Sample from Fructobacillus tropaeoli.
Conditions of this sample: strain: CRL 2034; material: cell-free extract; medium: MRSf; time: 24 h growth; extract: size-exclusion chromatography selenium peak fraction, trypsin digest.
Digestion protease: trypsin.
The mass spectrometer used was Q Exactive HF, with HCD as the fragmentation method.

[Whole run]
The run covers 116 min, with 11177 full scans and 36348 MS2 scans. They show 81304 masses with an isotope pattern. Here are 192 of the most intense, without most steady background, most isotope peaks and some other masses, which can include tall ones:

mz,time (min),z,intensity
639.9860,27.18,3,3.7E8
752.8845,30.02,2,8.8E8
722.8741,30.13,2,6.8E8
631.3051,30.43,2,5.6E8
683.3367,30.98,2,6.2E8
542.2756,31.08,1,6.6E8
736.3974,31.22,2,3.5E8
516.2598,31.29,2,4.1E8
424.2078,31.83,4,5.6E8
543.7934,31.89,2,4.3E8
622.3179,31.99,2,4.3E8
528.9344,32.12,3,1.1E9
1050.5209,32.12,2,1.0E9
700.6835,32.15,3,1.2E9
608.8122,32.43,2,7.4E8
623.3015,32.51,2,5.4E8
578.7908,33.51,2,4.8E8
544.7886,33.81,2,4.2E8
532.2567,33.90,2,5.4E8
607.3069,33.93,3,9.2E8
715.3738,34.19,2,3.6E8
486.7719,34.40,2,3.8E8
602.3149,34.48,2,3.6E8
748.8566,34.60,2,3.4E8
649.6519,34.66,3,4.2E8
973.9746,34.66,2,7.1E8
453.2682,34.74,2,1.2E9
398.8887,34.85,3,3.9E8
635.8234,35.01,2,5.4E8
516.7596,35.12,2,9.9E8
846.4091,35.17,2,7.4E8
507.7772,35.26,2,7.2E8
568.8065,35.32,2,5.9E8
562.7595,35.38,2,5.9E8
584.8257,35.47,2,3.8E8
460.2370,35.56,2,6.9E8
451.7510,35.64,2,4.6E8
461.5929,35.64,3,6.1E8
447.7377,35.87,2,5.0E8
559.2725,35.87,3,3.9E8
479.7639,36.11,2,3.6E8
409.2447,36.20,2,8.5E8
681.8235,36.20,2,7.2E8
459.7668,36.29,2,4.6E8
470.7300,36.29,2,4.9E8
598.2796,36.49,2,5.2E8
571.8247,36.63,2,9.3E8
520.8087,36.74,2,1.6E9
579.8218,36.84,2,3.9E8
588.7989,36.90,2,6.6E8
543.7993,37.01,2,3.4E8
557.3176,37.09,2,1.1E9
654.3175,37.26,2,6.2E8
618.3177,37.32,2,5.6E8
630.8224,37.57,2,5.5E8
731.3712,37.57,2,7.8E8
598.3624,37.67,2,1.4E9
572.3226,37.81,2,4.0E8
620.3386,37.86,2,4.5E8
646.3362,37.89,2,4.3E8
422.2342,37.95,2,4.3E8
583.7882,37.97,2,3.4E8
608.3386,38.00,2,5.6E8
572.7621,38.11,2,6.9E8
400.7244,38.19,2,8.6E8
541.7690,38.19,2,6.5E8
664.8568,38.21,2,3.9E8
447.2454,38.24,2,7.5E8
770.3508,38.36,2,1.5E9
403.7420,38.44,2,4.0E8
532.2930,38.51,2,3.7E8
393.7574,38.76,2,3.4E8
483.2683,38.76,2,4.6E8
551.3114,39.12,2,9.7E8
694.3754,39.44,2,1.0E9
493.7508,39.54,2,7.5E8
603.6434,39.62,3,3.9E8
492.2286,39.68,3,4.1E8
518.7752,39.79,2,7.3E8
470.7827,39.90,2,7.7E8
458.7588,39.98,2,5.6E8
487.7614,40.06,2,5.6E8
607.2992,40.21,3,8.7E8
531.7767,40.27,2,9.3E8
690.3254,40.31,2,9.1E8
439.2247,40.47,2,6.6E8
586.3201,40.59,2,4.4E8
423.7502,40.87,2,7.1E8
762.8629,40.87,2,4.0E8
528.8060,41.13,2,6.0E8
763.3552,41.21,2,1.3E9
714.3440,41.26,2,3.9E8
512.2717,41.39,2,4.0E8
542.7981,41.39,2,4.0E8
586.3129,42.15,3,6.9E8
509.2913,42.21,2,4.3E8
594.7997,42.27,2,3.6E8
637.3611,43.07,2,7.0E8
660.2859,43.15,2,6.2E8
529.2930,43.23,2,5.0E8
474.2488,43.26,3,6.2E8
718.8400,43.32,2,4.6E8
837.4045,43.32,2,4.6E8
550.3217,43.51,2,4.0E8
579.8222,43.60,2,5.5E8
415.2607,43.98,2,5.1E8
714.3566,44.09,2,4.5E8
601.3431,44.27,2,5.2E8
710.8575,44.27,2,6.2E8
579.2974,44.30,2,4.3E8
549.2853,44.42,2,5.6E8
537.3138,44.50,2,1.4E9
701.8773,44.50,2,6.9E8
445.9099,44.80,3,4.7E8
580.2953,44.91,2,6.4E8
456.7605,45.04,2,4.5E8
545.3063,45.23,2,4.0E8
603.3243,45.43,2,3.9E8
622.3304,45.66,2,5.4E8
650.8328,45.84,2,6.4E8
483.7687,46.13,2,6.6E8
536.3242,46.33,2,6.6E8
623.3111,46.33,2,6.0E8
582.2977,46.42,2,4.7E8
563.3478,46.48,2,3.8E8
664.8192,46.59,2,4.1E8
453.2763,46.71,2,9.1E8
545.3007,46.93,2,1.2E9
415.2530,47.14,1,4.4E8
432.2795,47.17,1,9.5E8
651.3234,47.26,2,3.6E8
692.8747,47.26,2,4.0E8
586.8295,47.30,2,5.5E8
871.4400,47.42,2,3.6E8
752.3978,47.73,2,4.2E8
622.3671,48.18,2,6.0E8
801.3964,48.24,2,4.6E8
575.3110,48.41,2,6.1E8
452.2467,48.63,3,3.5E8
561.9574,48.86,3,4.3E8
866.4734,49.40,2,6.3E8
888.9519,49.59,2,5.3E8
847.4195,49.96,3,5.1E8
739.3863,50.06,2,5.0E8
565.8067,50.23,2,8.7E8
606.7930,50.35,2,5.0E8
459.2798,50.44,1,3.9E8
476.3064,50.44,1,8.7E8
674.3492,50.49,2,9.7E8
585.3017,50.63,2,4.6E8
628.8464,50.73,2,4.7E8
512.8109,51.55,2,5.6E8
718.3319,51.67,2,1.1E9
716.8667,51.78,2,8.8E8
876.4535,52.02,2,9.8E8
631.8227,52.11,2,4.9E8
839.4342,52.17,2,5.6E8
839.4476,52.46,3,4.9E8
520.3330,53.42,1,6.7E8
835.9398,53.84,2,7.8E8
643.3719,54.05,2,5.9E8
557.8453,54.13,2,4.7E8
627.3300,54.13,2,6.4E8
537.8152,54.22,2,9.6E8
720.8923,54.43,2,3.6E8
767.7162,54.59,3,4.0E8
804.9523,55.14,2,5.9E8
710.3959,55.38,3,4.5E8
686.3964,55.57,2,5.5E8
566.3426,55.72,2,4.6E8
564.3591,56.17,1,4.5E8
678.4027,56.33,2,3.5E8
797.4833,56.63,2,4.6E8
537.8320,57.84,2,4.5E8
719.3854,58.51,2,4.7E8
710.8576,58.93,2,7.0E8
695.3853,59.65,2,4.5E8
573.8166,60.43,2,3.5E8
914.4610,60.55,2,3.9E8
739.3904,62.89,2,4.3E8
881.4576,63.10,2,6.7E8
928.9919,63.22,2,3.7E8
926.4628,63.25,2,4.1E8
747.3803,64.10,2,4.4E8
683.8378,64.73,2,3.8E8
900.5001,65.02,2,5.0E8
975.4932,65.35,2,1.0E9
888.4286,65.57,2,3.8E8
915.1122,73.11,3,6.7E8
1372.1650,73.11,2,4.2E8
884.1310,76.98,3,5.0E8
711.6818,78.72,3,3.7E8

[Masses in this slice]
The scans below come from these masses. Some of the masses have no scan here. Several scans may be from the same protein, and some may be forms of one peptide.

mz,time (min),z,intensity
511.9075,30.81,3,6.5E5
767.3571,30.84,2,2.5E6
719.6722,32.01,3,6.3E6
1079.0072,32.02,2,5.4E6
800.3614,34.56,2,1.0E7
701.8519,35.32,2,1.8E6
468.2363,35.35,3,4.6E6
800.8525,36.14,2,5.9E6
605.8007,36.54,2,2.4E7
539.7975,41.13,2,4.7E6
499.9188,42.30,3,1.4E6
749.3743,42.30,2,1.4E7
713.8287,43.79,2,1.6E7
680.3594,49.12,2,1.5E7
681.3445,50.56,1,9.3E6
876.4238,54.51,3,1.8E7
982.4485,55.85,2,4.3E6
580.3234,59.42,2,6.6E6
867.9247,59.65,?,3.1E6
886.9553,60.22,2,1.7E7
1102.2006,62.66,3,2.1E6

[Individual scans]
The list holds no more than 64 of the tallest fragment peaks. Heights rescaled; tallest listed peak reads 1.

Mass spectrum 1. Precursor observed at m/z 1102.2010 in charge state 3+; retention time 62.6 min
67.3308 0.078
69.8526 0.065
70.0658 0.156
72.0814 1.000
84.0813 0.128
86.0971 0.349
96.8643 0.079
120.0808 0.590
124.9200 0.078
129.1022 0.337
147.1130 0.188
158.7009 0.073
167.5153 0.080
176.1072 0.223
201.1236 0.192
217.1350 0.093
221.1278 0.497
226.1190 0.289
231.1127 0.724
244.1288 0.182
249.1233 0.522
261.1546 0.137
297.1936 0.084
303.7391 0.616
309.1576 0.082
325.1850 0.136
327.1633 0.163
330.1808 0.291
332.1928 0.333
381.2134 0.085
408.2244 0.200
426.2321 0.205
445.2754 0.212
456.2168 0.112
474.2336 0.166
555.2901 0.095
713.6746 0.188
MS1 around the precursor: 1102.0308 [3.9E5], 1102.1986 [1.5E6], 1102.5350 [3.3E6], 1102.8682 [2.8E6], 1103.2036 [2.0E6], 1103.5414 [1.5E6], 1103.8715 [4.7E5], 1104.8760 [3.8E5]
Ions assigned: 70.0658 (immonium P); 72.0814 (immonium V); 84.0813 (immonium K-NH3); 86.0971 (immonium L/I); 120.0808 (immonium F); 129.1022 (y1-H2O); 147.1130 (y1); 201.1236 (internal-TV); 221.1278 (a2); 231.1127 (b2-H2O); 244.1288 (y2-NH3); 249.1233 (b2); 261.1546 (y2); 330.1808 (b3-H2O); 332.1928 (y3); 445.2754 (y4); 474.2336 (b5-H2O)
Top candidate: FTVGSVTYPFTDQDSDGKVNDSLASDLLANK
ID confidence: 60%
Lower-ranked matches: none of these (40%)
From: Arabinogalactan endo-beta-1,4-galactanase (R53137_KAKDMLNK_00482, A0ABN9YN89), if the peptide is right

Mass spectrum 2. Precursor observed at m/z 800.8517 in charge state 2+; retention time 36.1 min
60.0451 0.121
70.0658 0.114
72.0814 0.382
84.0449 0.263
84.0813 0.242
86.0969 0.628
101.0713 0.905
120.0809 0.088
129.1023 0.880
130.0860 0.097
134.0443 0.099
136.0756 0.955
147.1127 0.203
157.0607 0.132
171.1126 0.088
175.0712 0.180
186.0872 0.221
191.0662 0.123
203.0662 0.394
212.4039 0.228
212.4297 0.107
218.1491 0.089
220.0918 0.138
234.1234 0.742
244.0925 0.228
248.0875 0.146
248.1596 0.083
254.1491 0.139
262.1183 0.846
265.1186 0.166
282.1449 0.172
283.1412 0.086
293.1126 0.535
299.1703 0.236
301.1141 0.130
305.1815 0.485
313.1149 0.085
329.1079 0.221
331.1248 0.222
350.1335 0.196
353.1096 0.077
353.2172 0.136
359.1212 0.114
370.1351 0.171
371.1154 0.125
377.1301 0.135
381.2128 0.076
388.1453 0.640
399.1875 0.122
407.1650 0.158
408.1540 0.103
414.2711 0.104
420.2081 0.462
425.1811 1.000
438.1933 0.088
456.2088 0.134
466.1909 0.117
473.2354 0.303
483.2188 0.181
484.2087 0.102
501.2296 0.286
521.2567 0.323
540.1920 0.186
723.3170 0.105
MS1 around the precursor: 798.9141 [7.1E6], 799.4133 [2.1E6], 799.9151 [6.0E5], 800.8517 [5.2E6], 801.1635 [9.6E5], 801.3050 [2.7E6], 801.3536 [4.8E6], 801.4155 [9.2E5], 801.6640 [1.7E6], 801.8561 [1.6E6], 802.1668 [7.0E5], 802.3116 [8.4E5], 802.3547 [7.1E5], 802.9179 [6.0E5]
Ions assigned: 60.0451 (a1); 72.0814 (immonium V); 84.0449 (immonium Q-NH3); 84.0813 (immonium K-NH3); 86.0969 (immonium L/I); 101.0713 (immonium Q); 129.1023 (y1-H2O); 130.0860 (y1-NH3); 136.0756 (immonium Y); 147.1127 (y1); 175.0712 (a2); 203.0662 (b2); 248.1596 (y2); 299.1703 (internal-QGL); 301.1141 (internal-DQG); 305.1815 (y3); 313.1149 (b3-H2O); 331.1248 (b3); 370.1351 (b4-H2O); 371.1154 (b4-NH3); 388.1453 (b4); 420.2081 (y4); 473.2354 (a5); 483.2188 (b5-H2O); 501.2296 (b5); 521.2567 (y5); 723.3170 (y7)
Top candidate: SDQGLVDYSDTN(+0.98)GTK
ID confidence: 99%
From: Arabinogalactan endo-beta-1,4-galactanase (R53137_KAKDMLNK_00482, A0ABN9YN89)

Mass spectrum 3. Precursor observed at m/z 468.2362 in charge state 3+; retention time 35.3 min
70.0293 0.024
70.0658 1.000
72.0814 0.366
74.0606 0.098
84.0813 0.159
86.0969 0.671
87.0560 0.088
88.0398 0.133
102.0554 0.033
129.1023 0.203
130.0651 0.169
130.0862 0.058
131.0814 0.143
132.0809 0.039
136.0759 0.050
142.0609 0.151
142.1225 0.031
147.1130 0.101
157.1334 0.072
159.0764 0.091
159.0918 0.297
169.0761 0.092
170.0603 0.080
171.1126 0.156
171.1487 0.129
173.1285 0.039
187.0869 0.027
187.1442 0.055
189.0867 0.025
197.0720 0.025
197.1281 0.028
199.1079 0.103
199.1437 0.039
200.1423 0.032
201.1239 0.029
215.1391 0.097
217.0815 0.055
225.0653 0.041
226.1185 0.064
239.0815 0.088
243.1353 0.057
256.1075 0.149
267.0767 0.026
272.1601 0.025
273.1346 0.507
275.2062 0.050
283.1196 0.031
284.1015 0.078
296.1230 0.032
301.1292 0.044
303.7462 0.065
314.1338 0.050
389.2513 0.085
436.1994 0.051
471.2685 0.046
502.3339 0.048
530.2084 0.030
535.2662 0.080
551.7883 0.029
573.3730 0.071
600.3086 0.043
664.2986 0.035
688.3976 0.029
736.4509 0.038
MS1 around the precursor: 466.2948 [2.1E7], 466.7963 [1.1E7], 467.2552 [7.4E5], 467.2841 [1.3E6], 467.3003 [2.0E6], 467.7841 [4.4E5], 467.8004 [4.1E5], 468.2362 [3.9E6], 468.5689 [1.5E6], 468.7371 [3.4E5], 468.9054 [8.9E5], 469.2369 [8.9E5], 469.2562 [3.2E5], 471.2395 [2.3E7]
Ions assigned: 70.0658 (immonium P); 74.0606 (y1^2); 84.0813 (immonium K-NH3); 86.0969 (immonium L/I); 87.0560 (a1); 88.0398 (immonium D); 129.1023 (y1-H2O); 130.0862 (y1-NH3); 147.1130 (y1); 159.0918 (immonium W); 171.1126 (internal-PT-CO); 189.0867 (internal-TD-CO); 199.1079 (internal-PT); 217.0815 (internal-TD); 273.1346 (a2); 275.2062 (y2); 283.1196 (b2-H2O); 284.1015 (b2-NH3); 296.1230 (internal-PTD-H2O); 301.1292 (b2); 314.1338 (internal-PTD); 389.2513 (y3); 502.3339 (y4); 530.2084 (internal-PTDTD); 551.7883 (y10^2); 573.3730 (y5); 688.3976 (y6)
Top candidate: NWPTDTDALNKK
ID confidence: 99%
From: Arabinogalactan endo-beta-1,4-galactanase (R53137_KAKDMLNK_00482, A0ABN9YN89)

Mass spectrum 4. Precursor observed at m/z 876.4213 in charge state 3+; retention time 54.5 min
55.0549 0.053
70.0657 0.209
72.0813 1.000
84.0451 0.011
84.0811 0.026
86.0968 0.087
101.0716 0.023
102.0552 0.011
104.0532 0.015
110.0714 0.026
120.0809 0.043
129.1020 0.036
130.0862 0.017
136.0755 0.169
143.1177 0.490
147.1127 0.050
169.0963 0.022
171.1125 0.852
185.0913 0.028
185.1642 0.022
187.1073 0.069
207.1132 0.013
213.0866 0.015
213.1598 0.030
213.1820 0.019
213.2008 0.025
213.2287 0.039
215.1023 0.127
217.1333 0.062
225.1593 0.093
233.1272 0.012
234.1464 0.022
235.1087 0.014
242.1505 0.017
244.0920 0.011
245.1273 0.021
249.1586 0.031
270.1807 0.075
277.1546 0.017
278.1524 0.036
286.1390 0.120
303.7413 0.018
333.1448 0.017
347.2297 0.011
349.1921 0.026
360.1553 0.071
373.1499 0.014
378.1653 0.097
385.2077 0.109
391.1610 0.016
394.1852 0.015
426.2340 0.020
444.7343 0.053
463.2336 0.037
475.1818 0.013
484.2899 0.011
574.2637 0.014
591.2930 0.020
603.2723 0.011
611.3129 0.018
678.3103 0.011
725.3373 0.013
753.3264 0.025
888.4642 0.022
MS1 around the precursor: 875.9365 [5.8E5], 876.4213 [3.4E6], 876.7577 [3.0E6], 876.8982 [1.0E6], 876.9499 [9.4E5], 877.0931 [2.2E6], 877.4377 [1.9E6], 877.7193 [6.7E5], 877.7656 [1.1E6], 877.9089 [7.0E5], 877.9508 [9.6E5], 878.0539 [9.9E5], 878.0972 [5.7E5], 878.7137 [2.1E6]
Ions assigned: 70.0657 (immonium P); 72.0813 (immonium V); 84.0451 (immonium E-H2O); 84.0811 (immonium K-NH3); 86.0968 (immonium L/I); 101.0716 (immonium Q); 102.0552 (immonium E); 104.0532 (immonium M); 110.0714 (immonium H); 120.0809 (immonium F); 129.1020 (y1-H2O); 130.0862 (y1-NH3); 136.0755 (immonium Y); 143.1177 (a2); 147.1127 (y1); 171.1125 (b2); 185.0913 (internal-PS); 187.1073 (internal-VD-CO); 213.0866 (internal-DP); 215.1023 (internal-VD); 217.1333 (internal-PF-CO); 242.1505 (internal-LQ); 244.0920 (internal-GEG); 245.1273 (internal-PF); 270.1807 (b3); 278.1524 (y2); 286.1390 (internal-AVD); 349.1921 (y3); 360.1553 (internal-DPF); 385.2077 (b4); 394.1852 (internal-AQGH); 426.2340 (internal-PSLQ); 444.7343 (y8^2); 463.2336 (y4); 475.1818 (internal-DPFD); 574.2637 (y5-NH3); 591.2930 (y5); 611.3129 (b6-H2O); 888.4642 (y8)
Top candidate: VAVDPFDAQGHPYGEGVPSLQNAMK
ID confidence: 90%
From: Arabinogalactan endo-beta-1,4-galactanase (R53137_KAKDMLNK_00482, A0ABN9YN89)

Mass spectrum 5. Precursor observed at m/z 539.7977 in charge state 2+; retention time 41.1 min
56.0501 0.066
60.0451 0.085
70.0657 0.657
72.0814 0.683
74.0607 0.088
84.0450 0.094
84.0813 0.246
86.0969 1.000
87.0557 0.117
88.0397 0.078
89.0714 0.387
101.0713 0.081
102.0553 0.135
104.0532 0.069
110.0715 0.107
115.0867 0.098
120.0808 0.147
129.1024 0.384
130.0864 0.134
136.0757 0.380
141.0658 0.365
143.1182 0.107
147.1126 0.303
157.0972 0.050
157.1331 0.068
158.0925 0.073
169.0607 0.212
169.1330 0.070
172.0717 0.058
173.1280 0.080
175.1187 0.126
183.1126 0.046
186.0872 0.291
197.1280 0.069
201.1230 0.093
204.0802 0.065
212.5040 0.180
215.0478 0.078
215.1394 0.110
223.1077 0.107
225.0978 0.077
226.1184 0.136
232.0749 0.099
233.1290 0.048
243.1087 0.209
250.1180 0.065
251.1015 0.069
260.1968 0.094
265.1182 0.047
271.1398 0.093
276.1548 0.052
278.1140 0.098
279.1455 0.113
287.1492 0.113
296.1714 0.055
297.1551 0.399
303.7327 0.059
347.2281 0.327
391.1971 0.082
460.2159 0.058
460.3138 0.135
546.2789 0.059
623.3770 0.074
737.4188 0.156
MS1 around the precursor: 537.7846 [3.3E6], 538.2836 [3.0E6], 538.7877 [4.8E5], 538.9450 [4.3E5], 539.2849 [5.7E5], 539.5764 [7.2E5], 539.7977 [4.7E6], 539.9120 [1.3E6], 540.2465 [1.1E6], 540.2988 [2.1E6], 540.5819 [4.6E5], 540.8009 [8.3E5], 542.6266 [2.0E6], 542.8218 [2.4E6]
Ions assigned: 60.0451 (immonium S); 72.0814 (immonium V); 84.0813 (immonium K-NH3); 86.0969 (immonium L/I); 87.0557 (immonium N); 129.1024 (y1-H2O); 130.0864 (y1-NH3); 136.0757 (immonium Y); 147.1126 (y1); 157.0972 (internal-GV); 158.0925 (a2); 169.0607 (b2-NH3); 172.0717 (internal-NG); 173.1280 (internal-IS-CO); 183.1126 (internal-IS-H2O); 186.0872 (b2); 201.1230 (internal-IS); 225.0978 (b3-H2O); 243.1087 (b3); 250.1180 (internal-NY-CO); 260.1968 (y2); 271.1398 (internal-NGV); 278.1140 (internal-NY); 347.2281 (y3); 391.1971 (internal-NYI); 460.3138 (y4); 623.3770 (y5); 737.4188 (y6)
Top candidate: ANGVNYISLK
ID confidence: 99%
From: Arabinogalactan endo-beta-1,4-galactanase (R53137_KAKDMLNK_00482, A0ABN9YN89)

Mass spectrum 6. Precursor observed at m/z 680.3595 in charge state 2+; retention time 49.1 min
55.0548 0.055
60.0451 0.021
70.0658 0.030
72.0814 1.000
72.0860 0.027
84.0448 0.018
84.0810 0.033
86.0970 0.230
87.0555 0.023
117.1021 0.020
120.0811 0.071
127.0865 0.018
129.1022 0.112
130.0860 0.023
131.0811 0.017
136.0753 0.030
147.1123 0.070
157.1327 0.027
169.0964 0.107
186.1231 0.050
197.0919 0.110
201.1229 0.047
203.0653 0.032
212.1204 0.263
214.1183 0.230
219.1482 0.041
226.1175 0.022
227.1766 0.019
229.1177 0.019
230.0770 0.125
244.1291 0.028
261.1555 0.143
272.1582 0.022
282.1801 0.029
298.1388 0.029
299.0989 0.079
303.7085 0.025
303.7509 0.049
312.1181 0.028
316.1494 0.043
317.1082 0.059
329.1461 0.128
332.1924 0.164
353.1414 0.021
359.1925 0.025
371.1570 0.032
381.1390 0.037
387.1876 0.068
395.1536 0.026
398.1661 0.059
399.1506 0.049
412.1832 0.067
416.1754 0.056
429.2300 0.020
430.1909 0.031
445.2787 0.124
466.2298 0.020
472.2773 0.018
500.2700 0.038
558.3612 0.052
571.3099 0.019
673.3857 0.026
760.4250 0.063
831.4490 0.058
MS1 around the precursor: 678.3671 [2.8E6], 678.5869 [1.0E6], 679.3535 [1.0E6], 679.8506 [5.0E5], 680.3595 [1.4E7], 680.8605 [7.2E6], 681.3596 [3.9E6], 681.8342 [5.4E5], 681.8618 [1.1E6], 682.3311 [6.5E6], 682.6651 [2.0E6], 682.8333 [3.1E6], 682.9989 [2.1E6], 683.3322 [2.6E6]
Ions assigned: 60.0451 (immonium S); 72.0814 (immonium V); 84.0810 (immonium K-NH3); 86.0970 (immonium L/I); 87.0555 (immonium N); 129.1022 (y1-H2O); 130.0860 (y1-NH3); 147.1123 (y1); 186.1231 (a2); 197.0919 (b2-NH3); 201.1229 (internal-SL); 203.0653 (internal-DS); 214.1183 (b2); 227.1766 (internal-LL); 229.1177 (internal-DL); 230.0770 (internal-ND); 244.1291 (y2-NH3); 261.1555 (y2); 272.1582 (internal-SLA); 298.1388 (internal-DSL-H2O); 299.0989 (internal-NDS-H2O); 312.1181 (b3-NH3); 316.1494 (internal-DSL); 317.1082 (internal-NDS); 329.1461 (b3); 332.1924 (y3); 359.1925 (internal-SLAS); 387.1876 (internal-DSLA); 398.1661 (b4-H2O); 399.1506 (b4-NH3); 416.1754 (b4); 430.1909 (internal-NDSL); 445.2787 (y4); 558.3612 (y5); 673.3857 (y6); 760.4250 (y7); 831.4490 (y8)
Top candidate: VNDSLASDLLANK
ID confidence: 99%
From: Arabinogalactan endo-beta-1,4-galactanase (R53137_KAKDMLNK_00482, A0ABN9YN89)

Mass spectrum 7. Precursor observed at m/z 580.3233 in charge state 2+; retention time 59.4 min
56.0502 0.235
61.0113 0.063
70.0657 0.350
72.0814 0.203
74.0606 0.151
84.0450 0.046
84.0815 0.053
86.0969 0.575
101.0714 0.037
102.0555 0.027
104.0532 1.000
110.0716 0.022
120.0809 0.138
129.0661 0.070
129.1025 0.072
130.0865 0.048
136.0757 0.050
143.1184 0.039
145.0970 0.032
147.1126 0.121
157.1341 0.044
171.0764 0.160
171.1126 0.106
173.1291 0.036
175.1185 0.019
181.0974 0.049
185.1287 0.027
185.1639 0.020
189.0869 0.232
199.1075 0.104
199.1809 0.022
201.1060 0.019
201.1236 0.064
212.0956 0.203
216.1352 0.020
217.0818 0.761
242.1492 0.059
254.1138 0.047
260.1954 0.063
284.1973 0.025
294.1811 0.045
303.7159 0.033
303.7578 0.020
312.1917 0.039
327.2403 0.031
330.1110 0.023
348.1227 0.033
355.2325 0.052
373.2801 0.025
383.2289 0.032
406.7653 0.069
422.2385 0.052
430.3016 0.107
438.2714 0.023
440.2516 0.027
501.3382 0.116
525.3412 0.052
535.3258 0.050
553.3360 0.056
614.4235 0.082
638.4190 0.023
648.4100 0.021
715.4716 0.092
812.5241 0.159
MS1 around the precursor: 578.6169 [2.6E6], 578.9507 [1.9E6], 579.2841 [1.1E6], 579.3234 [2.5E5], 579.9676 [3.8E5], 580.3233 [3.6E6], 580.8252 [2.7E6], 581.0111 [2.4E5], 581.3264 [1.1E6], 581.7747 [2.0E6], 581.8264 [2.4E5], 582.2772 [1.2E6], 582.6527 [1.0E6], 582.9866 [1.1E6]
Ions assigned: 70.0657 (immonium P); 74.0606 (a1); 84.0815 (immonium K-NH3); 86.0969 (immonium L/I); 101.0714 (internal-AG-CO); 104.0532 (immonium M); 129.0661 (internal-AG); 129.1025 (y1-H2O); 130.0865 (y1-NH3); 143.1184 (internal-GL-CO); 147.1126 (y1); 157.1341 (internal-IA-CO); 171.1126 (internal-GL); 181.0974 (internal-PT-H2O); 185.1287 (internal-IA); 189.0869 (a2); 199.1075 (internal-PT); 217.0818 (b2); 242.1492 (internal-IAG); 260.1954 (y2); 284.1973 (internal-GLL); 294.1811 (internal-PTI-H2O); 312.1917 (internal-PTI); 330.1110 (b3-H2O); 348.1227 (b3); 355.2325 (internal-IAGL); 373.2801 (y3); 383.2289 (internal-PTIA); 406.7653 (y8^2); 430.3016 (y4); 440.2516 (internal-PTIAG); 501.3382 (y5); 553.3360 (internal-PTIAGL); 614.4235 (y6); 715.4716 (y7); 812.5241 (y8)
Top candidate: TDMPTIAGLLK
ID confidence: 99%
From: Arabinogalactan endo-beta-1,4-galactanase (R53137_KAKDMLNK_00482, A0ABN9YN89)

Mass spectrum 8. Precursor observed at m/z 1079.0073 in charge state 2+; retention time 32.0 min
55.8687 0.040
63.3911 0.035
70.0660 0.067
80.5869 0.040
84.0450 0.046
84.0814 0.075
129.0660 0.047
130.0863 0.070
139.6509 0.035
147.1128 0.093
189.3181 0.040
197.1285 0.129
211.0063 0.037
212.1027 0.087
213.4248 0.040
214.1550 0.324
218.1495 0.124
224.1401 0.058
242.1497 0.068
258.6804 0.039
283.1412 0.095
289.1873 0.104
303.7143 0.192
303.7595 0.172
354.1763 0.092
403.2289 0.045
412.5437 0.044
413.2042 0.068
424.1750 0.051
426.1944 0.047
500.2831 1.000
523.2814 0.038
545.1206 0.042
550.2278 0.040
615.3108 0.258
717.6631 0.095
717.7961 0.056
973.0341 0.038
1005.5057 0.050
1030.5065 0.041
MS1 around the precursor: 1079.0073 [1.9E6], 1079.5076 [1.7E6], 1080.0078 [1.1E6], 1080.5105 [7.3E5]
Ions assigned: 70.0660 (immonium P); 84.0450 (immonium Q-NH3); 84.0814 (immonium K-NH3); 130.0863 (y1-NH3); 147.1128 (y1); 212.1027 (internal-PN); 214.1550 (a2); 218.1495 (y2); 224.1401 (b2-H2O); 242.1497 (b2); 283.1412 (internal-PNA); 289.1873 (y3); 354.1763 (internal-PNAA); 403.2289 (y4); 413.2042 (internal-PTVD); 426.1944 (b4-H2O); 500.2831 (y5); 615.3108 (y6)
Top candidate: QISDDNNQQTTPTVDPNAAK
ID confidence: 90%
From: Arabinogalactan endo-beta-1,4-galactanase (R53137_KAKDMLNK_00482, A0ABN9YN89)

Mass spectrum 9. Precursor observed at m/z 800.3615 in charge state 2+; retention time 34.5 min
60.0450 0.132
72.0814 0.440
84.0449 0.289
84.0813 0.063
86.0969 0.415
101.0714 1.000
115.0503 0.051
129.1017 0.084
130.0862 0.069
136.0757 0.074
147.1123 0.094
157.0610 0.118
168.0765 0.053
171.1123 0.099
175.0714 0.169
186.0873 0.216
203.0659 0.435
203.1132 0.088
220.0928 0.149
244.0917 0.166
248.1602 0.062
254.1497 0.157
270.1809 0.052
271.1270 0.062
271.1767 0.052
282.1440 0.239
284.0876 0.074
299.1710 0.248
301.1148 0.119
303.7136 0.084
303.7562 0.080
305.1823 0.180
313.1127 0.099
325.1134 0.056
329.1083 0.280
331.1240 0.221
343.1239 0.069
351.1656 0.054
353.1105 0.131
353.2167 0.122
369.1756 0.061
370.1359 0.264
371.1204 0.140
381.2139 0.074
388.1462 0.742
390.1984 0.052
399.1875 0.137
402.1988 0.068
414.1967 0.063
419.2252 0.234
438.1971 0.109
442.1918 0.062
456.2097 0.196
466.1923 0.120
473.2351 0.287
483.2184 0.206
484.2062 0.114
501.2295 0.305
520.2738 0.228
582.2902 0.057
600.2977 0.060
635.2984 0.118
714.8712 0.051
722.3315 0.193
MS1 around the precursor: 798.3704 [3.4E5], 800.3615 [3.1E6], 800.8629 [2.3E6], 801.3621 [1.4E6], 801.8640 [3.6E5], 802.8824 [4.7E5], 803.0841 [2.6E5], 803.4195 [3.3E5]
Compared with scan 2, the neutral mass is about 0.98 Da lighter. The peaks in common include scan 2's b2, b3, b4, b5, y1, y2 and y3. Shifted by that mass: that scan's y4 to 419.2252, y5 to 520.2738, y7 to 722.3315.
Ions assigned: 60.0450 (a1); 72.0814 (immonium V); 84.0449 (immonium Q-NH3); 84.0813 (immonium K-NH3); 86.0969 (immonium L/I); 101.0714 (immonium Q); 129.1017 (y1-H2O); 130.0862 (y1-NH3); 136.0757 (immonium Y); 147.1123 (y1); 171.1123 (internal-GL); 175.0714 (a2); 186.0873 (internal-QG); 203.0659 (b2); 244.0917 (internal-DQ); 248.1602 (y2); 270.1809 (internal-GLV); 299.1710 (internal-QGL); 301.1148 (internal-DQG); 305.1823 (y3); 313.1127 (b3-H2O); 331.1240 (b3); 370.1359 (b4-H2O); 371.1204 (b4-NH3); 388.1462 (b4); 402.1988 (y4-NH3); 414.1967 (internal-DQGL); 419.2252 (y4); 473.2351 (a5); 483.2184 (b5-H2O); 484.2062 (b5-NH3); 501.2295 (b5); 520.2738 (y5); 582.2902 (b6-H2O); 600.2977 (b6); 635.2984 (y6); 722.3315 (y7)
Top candidate: SDQGLVDYSDTNGTK
ID confidence: 99%
From: Arabinogalactan endo-beta-1,4-galactanase (R53137_KAKDMLNK_00482, A0ABN9YN89)

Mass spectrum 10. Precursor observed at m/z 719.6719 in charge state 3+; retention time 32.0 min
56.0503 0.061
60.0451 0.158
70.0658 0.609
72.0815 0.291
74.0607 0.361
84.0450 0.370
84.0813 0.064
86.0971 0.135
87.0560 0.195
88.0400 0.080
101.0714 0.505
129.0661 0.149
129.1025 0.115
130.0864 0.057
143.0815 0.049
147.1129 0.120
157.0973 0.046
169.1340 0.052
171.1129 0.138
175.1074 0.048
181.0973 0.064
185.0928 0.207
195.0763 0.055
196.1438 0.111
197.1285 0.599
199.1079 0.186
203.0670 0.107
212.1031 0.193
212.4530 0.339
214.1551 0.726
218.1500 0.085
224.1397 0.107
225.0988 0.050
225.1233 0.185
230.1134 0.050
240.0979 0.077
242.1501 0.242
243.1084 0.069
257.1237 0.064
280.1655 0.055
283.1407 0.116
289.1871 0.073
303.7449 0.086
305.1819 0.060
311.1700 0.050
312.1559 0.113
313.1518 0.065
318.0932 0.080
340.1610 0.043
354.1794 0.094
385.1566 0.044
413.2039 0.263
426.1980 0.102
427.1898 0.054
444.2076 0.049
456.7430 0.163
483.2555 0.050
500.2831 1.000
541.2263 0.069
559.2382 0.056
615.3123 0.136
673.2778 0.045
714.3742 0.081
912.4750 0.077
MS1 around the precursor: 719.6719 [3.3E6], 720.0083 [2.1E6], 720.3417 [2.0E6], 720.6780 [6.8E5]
The same neutral mass as scan 8, in a different charge state and at about the same time. Shared peaks include that scan's b2, y1, y2, y3, y5 and y6.
Ions assigned: 60.0451 (immonium S); 70.0658 (immonium P); 72.0815 (immonium V); 74.0607 (y1^2); 84.0450 (immonium Q-NH3); 84.0813 (immonium K-NH3); 86.0971 (immonium L/I); 87.0560 (immonium N); 88.0400 (immonium D); 101.0714 (a1); 129.1025 (y1-H2O); 130.0864 (y1-NH3); 143.0815 (internal-AA); 147.1129 (y1); 171.1129 (internal-TP-CO); 181.0973 (internal-TP-H2O); 199.1079 (internal-TP); 203.0670 (internal-SD); 212.1031 (internal-PN); 214.1551 (a2); 218.1500 (y2); 224.1397 (b2-H2O); 225.1233 (b2-NH3); 230.1134 (internal-QT); 242.1501 (b2); 243.1084 (internal-NQ); 257.1237 (internal-QQ); 283.1407 (internal-PNA); 289.1871 (y3); 311.1700 (b3-H2O); 312.1559 (b3-NH3); 318.0932 (internal-SDD); 354.1794 (internal-PNAA); 413.2039 (internal-PTVD); 426.1980 (b4-H2O); 444.2076 (b4); 456.7430 (y9^2); 483.2555 (y5-NH3); 500.2831 (y5); 541.2263 (b5-H2O); 559.2382 (b5); 615.3123 (y6); 673.2778 (b6); 714.3742 (y7); 912.4750 (y9)
Top candidate: QISDDNNQQTTPTVDPNAAK
ID confidence: 99%
From: Arabinogalactan endo-beta-1,4-galactanase (R53137_KAKDMLNK_00482, A0ABN9YN89)

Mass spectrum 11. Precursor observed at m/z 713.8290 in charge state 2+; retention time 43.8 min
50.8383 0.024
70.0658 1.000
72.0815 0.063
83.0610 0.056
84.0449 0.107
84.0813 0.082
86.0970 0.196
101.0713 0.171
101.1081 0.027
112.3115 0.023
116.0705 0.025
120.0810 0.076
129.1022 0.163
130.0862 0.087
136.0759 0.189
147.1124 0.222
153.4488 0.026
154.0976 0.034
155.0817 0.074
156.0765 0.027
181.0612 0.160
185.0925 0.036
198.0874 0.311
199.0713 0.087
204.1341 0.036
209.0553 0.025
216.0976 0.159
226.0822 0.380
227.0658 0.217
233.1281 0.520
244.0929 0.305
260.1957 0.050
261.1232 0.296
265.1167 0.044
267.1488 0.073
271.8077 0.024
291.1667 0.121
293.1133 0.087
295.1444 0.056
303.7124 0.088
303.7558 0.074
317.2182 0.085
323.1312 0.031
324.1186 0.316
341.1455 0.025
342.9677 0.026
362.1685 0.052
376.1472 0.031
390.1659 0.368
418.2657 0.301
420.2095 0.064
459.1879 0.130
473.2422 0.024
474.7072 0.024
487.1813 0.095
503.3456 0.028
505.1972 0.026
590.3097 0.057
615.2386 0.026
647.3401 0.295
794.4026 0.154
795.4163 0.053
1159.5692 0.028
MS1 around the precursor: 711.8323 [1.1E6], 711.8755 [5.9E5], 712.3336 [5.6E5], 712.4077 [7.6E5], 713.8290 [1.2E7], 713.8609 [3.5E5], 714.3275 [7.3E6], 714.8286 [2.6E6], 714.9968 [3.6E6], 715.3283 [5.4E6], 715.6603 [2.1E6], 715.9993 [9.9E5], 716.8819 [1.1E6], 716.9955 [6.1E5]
Ions assigned: 70.0658 (immonium P); 84.0449 (immonium E-H2O); 84.0813 (immonium K-NH3); 86.0970 (immonium L/I); 101.0713 (a1); 101.1081 (immonium K); 120.0810 (immonium F); 129.1022 (y1-H2O); 130.0862 (y1-NH3); 136.0759 (immonium Y); 147.1124 (y1); 216.0976 (a2); 226.0822 (b2-H2O); 227.0658 (b2-NH3); 233.1281 (internal-PY-CO); 244.0929 (b2); 260.1957 (y2); 261.1232 (internal-PY); 265.1167 (internal-YE-CO); 293.1133 (internal-YE); 317.2182 (y3); 323.1312 (b3-H2O); 324.1186 (b3-NH3); 341.1455 (b3); 376.1472 (internal-DPY); 390.1659 (internal-PYE); 418.2657 (y4); 487.1813 (b4-NH3); 590.3097 (y6); 615.2386 (b5-H2O); 647.3401 (y7); 794.4026 (y8)
Top candidate: QDPYEFGGDTGLK
ID confidence: 99%
From: Arabinogalactan endo-beta-1,4-galactanase (R53137_KAKDMLNK_00482, A0ABN9YN89)

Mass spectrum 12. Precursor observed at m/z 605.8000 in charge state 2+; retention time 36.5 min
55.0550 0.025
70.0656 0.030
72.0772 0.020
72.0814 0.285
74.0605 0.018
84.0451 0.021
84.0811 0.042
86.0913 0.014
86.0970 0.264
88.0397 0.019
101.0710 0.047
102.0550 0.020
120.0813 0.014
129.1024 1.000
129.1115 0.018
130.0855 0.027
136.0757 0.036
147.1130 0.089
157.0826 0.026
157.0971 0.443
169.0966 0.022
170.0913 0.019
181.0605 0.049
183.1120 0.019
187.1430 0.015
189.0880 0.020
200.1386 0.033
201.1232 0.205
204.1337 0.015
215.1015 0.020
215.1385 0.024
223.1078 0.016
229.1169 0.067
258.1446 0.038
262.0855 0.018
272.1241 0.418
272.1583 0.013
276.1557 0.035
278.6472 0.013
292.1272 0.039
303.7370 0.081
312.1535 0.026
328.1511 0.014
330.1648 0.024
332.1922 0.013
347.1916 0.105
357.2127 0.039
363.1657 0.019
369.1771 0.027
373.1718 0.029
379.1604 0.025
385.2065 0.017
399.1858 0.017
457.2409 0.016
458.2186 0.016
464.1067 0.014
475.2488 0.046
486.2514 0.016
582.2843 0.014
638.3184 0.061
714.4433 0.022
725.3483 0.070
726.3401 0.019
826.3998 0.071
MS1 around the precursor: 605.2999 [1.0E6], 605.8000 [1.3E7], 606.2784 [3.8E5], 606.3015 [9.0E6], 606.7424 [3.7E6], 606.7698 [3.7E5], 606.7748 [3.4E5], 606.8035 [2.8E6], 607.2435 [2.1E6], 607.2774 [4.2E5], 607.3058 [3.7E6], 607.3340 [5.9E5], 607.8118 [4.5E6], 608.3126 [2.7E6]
Ions assigned: 72.0814 (immonium V); 74.0605 (immonium T); 84.0451 (immonium E-H2O); 84.0811 (immonium K-NH3); 86.0970 (immonium L/I); 88.0397 (immonium D); 101.0710 (immonium Q); 102.0550 (immonium E); 129.1024 (a2); 130.0855 (y1-NH3); 136.0757 (immonium Y); 147.1130 (y1); 157.0971 (b2); 187.1430 (internal-LT-CO); 189.0880 (internal-TS); 201.1232 (internal-DL-CO); 215.1015 (internal-VD); 215.1385 (internal-LT); 229.1169 (internal-DL); 258.1446 (y2-H2O); 272.1241 (b3); 276.1557 (y2); 292.1272 (internal-YQ); 330.1648 (y3-NH3); 347.1916 (y3); 357.2127 (a4); 363.1657 (internal-YQA); 379.1604 (internal-SYQ); 385.2065 (b4); 457.2409 (y4-H2O); 458.2186 (y4-NH3); 475.2488 (y4); 486.2514 (b5); 638.3184 (y5); 725.3483 (y6); 826.3998 (y7)
Top candidate: GVDLTSYQAEK
ID confidence: 99%
From: Arabinogalactan endo-beta-1,4-galactanase (R53137_KAKDMLNK_00482, A0ABN9YN89)

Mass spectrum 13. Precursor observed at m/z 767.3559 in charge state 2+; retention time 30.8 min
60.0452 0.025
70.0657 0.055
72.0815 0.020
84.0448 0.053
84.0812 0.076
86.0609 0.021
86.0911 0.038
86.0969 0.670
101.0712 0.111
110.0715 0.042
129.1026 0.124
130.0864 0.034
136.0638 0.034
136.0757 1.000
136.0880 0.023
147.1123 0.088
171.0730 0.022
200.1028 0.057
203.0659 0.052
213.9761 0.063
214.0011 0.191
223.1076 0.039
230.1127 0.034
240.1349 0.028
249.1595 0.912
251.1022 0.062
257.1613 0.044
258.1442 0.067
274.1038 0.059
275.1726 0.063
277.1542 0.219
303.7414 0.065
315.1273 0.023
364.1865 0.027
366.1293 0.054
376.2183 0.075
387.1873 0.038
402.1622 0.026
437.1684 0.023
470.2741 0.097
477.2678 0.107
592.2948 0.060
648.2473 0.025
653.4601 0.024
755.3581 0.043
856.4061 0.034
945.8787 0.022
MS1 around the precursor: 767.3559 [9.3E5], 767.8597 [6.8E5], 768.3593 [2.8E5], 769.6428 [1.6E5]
Ions assigned: 60.0452 (immonium S); 84.0448 (immonium Q-NH3); 84.0812 (immonium K-NH3); 86.0969 (immonium L/I); 101.0712 (immonium Q); 129.1026 (y1-H2O); 130.0864 (y1-NH3); 136.0757 (immonium Y); 147.1123 (y1); 200.1028 (internal-AQ); 203.0659 (internal-SD); 223.1076 (internal-YS-CO); 230.1127 (internal-QT); 249.1595 (a2); 251.1022 (internal-YS); 257.1613 (y2-H2O); 258.1442 (y2-NH3); 274.1038 (internal-SDA); 275.1726 (y2); 277.1542 (b2); 364.1865 (b3); 366.1293 (internal-YSD); 376.2183 (y3); 402.1622 (internal-SDAQ); 437.1684 (internal-YSDA); 477.2678 (y4); 592.2948 (y5); 755.3581 (y6); 856.4061 (y7)
Top candidate: LYSDAQTYDTTQK
ID confidence: 99%
From: Arabinogalactan endo-beta-1,4-galactanase (R53137_KAKDMLNK_00482, A0ABN9YN89)

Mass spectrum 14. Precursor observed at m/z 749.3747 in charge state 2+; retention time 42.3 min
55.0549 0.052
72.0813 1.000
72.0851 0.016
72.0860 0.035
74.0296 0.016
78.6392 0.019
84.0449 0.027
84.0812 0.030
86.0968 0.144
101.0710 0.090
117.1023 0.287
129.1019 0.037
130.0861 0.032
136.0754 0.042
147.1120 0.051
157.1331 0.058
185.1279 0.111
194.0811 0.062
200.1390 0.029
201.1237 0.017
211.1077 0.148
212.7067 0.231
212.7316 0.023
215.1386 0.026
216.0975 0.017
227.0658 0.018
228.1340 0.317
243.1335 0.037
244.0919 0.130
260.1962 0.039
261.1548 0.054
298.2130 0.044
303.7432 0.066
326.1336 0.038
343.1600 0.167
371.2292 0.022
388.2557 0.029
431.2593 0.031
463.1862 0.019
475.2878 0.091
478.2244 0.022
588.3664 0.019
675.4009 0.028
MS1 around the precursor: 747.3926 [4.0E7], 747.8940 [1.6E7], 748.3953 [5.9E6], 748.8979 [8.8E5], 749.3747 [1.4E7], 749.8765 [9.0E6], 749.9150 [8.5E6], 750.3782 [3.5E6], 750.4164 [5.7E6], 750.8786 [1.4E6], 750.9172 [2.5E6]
Ions assigned: 72.0813 (immonium V); 84.0449 (immonium Q-NH3); 84.0812 (immonium K-NH3); 86.0968 (immonium L/I); 101.0710 (immonium Q); 129.1019 (y1-H2O); 130.0861 (y1-NH3); 136.0754 (immonium Y); 147.1120 (y1); 200.1390 (a2); 201.1237 (internal-SL); 211.1077 (b2-NH3); 216.0975 (internal-SQ); 228.1340 (b2); 244.0919 (internal-QD); 260.1962 (y2); 326.1336 (b3-NH3); 343.1600 (b3); 371.2292 (y3-NH3); 388.2557 (y3); 475.2878 (y4); 588.3664 (y5); 675.4009 (y6)
Top candidate: VQDYTTDSLSQLK
ID confidence: 99%
From: Arabinogalactan endo-beta-1,4-galactanase (R53137_KAKDMLNK_00482, A0ABN9YN89)

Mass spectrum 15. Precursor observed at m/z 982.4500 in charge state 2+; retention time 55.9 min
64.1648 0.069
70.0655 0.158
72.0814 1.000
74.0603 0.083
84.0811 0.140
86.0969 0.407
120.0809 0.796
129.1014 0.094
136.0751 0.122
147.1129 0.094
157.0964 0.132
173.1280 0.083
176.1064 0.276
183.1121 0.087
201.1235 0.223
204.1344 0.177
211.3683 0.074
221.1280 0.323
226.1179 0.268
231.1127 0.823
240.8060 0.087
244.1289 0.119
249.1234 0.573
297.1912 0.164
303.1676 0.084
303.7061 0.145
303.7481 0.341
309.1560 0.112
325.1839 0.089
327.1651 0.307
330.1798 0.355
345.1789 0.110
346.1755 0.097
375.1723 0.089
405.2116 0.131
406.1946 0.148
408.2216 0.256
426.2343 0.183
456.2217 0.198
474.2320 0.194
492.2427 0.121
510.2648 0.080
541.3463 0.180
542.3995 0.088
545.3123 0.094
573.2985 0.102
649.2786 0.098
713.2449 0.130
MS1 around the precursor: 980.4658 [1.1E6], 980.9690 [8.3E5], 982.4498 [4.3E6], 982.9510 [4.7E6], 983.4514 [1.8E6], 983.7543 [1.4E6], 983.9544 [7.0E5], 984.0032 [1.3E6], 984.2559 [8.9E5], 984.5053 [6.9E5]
Ions assigned: 70.0655 (immonium P); 72.0814 (immonium V); 74.0603 (immonium T); 84.0811 (immonium K-NH3); 120.0809 (immonium F); 129.1014 (y1-H2O); 136.0751 (immonium Y); 147.1129 (y1); 157.0964 (internal-VG); 173.1280 (internal-TV-CO); 183.1121 (internal-TV-H2O); 201.1235 (internal-TV); 204.1344 (y2); 221.1280 (a2); 226.1179 (internal-VGS-H2O); 231.1127 (b2-H2O); 244.1289 (internal-VGS); 249.1234 (b2); 330.1798 (b3-H2O); 345.1789 (internal-TVGS); 346.1755 (internal-PFT); 405.2116 (b4); 406.1946 (y4); 474.2320 (b5-H2O); 492.2427 (b5); 573.2985 (b6-H2O); 649.2786 (y6)
Top candidate: FTVGSVTYPFTDQDSDGK
ID confidence: 90%
From: Arabinogalactan endo-beta-1,4-galactanase (R53137_KAKDMLNK_00482, A0ABN9YN89)

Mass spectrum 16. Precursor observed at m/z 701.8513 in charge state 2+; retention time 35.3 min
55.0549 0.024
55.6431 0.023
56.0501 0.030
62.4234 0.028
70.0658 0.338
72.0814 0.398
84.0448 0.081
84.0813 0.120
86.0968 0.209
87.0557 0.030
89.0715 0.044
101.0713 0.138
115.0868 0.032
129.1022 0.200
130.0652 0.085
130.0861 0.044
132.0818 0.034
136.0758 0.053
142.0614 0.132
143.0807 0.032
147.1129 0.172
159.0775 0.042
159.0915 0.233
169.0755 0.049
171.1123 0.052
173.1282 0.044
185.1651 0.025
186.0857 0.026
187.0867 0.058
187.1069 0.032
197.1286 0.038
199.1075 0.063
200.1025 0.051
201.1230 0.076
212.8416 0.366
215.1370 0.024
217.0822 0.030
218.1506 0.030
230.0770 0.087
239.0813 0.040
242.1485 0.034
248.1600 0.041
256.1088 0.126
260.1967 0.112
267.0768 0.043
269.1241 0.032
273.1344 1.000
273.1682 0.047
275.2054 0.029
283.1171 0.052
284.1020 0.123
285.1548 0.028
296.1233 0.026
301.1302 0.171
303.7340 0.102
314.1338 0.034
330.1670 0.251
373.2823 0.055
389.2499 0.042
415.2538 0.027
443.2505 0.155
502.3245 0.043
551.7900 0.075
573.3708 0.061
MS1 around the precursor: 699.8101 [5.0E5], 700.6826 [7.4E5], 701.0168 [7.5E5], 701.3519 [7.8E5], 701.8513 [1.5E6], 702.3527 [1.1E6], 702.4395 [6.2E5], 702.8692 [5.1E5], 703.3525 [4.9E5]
Same neutral mass as scan 3, in a different charge state and at about the same time. Recurring here: scan 3's b2, y1, y2, y3, y5 and y10^2.
Ions assigned: 70.0658 (immonium P); 84.0813 (immonium K-NH3); 86.0968 (immonium L/I); 87.0557 (a1); 129.1022 (y1-H2O); 130.0861 (y1-NH3); 147.1129 (y1); 159.0915 (immonium W); 171.1123 (internal-PT-CO); 199.1075 (internal-PT); 217.0822 (internal-TD); 273.1344 (a2); 275.2054 (y2); 283.1171 (b2-H2O); 284.1020 (b2-NH3); 296.1233 (internal-PTD-H2O); 301.1302 (b2); 314.1338 (internal-PTD); 389.2499 (y3); 551.7900 (y10^2); 573.3708 (y5)
Top candidate: NWPTDTDALNKK
ID confidence: 90%
From: Arabinogalactan endo-beta-1,4-galactanase (R53137_KAKDMLNK_00482, A0ABN9YN89)

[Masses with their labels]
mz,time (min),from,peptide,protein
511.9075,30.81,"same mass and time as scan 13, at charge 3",LYSDAQTYDTTQK,"Arabinogalactan endo-beta-1,4-galactanase (A0ABN9YN89)"
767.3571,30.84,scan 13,LYSDAQTYDTTQK,"Arabinogalactan endo-beta-1,4-galactanase (A0ABN9YN89)"
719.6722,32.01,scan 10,QISDDNNQQTTPTVDPNAAK,"Arabinogalactan endo-beta-1,4-galactanase (A0ABN9YN89)"
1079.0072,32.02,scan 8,QISDDNNQQTTPTVDPNAAK,"Arabinogalactan endo-beta-1,4-galactanase (A0ABN9YN89)"
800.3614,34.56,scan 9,SDQGLVDYSDTNGTK,"Arabinogalactan endo-beta-1,4-galactanase (A0ABN9YN89)"
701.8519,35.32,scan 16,NWPTDTDALNKK,"Arabinogalactan endo-beta-1,4-galactanase (A0ABN9YN89)"
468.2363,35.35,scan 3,NWPTDTDALNKK,"Arabinogalactan endo-beta-1,4-galactanase (A0ABN9YN89)"
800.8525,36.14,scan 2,SDQGLVDYSDTN(+0.98)GTK,"Arabinogalactan endo-beta-1,4-galactanase (A0ABN9YN89)"
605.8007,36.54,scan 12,GVDLTSYQAEK,"Arabinogalactan endo-beta-1,4-galactanase (A0ABN9YN89)"
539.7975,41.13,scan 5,ANGVNYISLK,"Arabinogalactan endo-beta-1,4-galactanase (A0ABN9YN89)"
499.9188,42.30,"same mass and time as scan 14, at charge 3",VQDYTTDSLSQLK,"Arabinogalactan endo-beta-1,4-galactanase (A0ABN9YN89)"
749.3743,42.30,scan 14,VQDYTTDSLSQLK,"Arabinogalactan endo-beta-1,4-galactanase (A0ABN9YN89)"
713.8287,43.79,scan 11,QDPYEFGGDTGLK,"Arabinogalactan endo-beta-1,4-galactanase (A0ABN9YN89)"
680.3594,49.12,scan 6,VNDSLASDLLANK,"Arabinogalactan endo-beta-1,4-galactanase (A0ABN9YN89)"
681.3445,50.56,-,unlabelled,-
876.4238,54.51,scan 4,VAVDPFDAQGHPYGEGVPSLQNAMK,"Arabinogalactan endo-beta-1,4-galactanase (A0ABN9YN89)"
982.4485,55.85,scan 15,FTVGSVTYPFTDQDSDGK,"Arabinogalactan endo-beta-1,4-galactanase (A0ABN9YN89)"
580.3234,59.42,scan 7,TDMPTIAGLLK,"Arabinogalactan endo-beta-1,4-galactanase (A0ABN9YN89)"
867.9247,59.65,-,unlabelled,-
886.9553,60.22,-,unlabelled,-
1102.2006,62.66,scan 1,FTVGSVTYPFTDQDSDGKVNDSLASDLLANK (uncertain),"Arabinogalactan endo-beta-1,4-galactanase (A0ABN9YN89), if the peptide is right"

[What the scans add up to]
- Scans 2, 3, 4, 5, 6, 7, 8, 9, 10, 11, 12, 13, 14, 15 and 16: 12 peptides of Arabinogalactan endo-beta-1,4-galactanase (R53137_KAKDMLNK_00482, A0ABN9YN89). These scans cover residues 55-69, 210-220, 245-279, 296-308, 312-336, 359-369, 440-470 and 575-607 of its 1398 residues. Scan 1 may belong here too.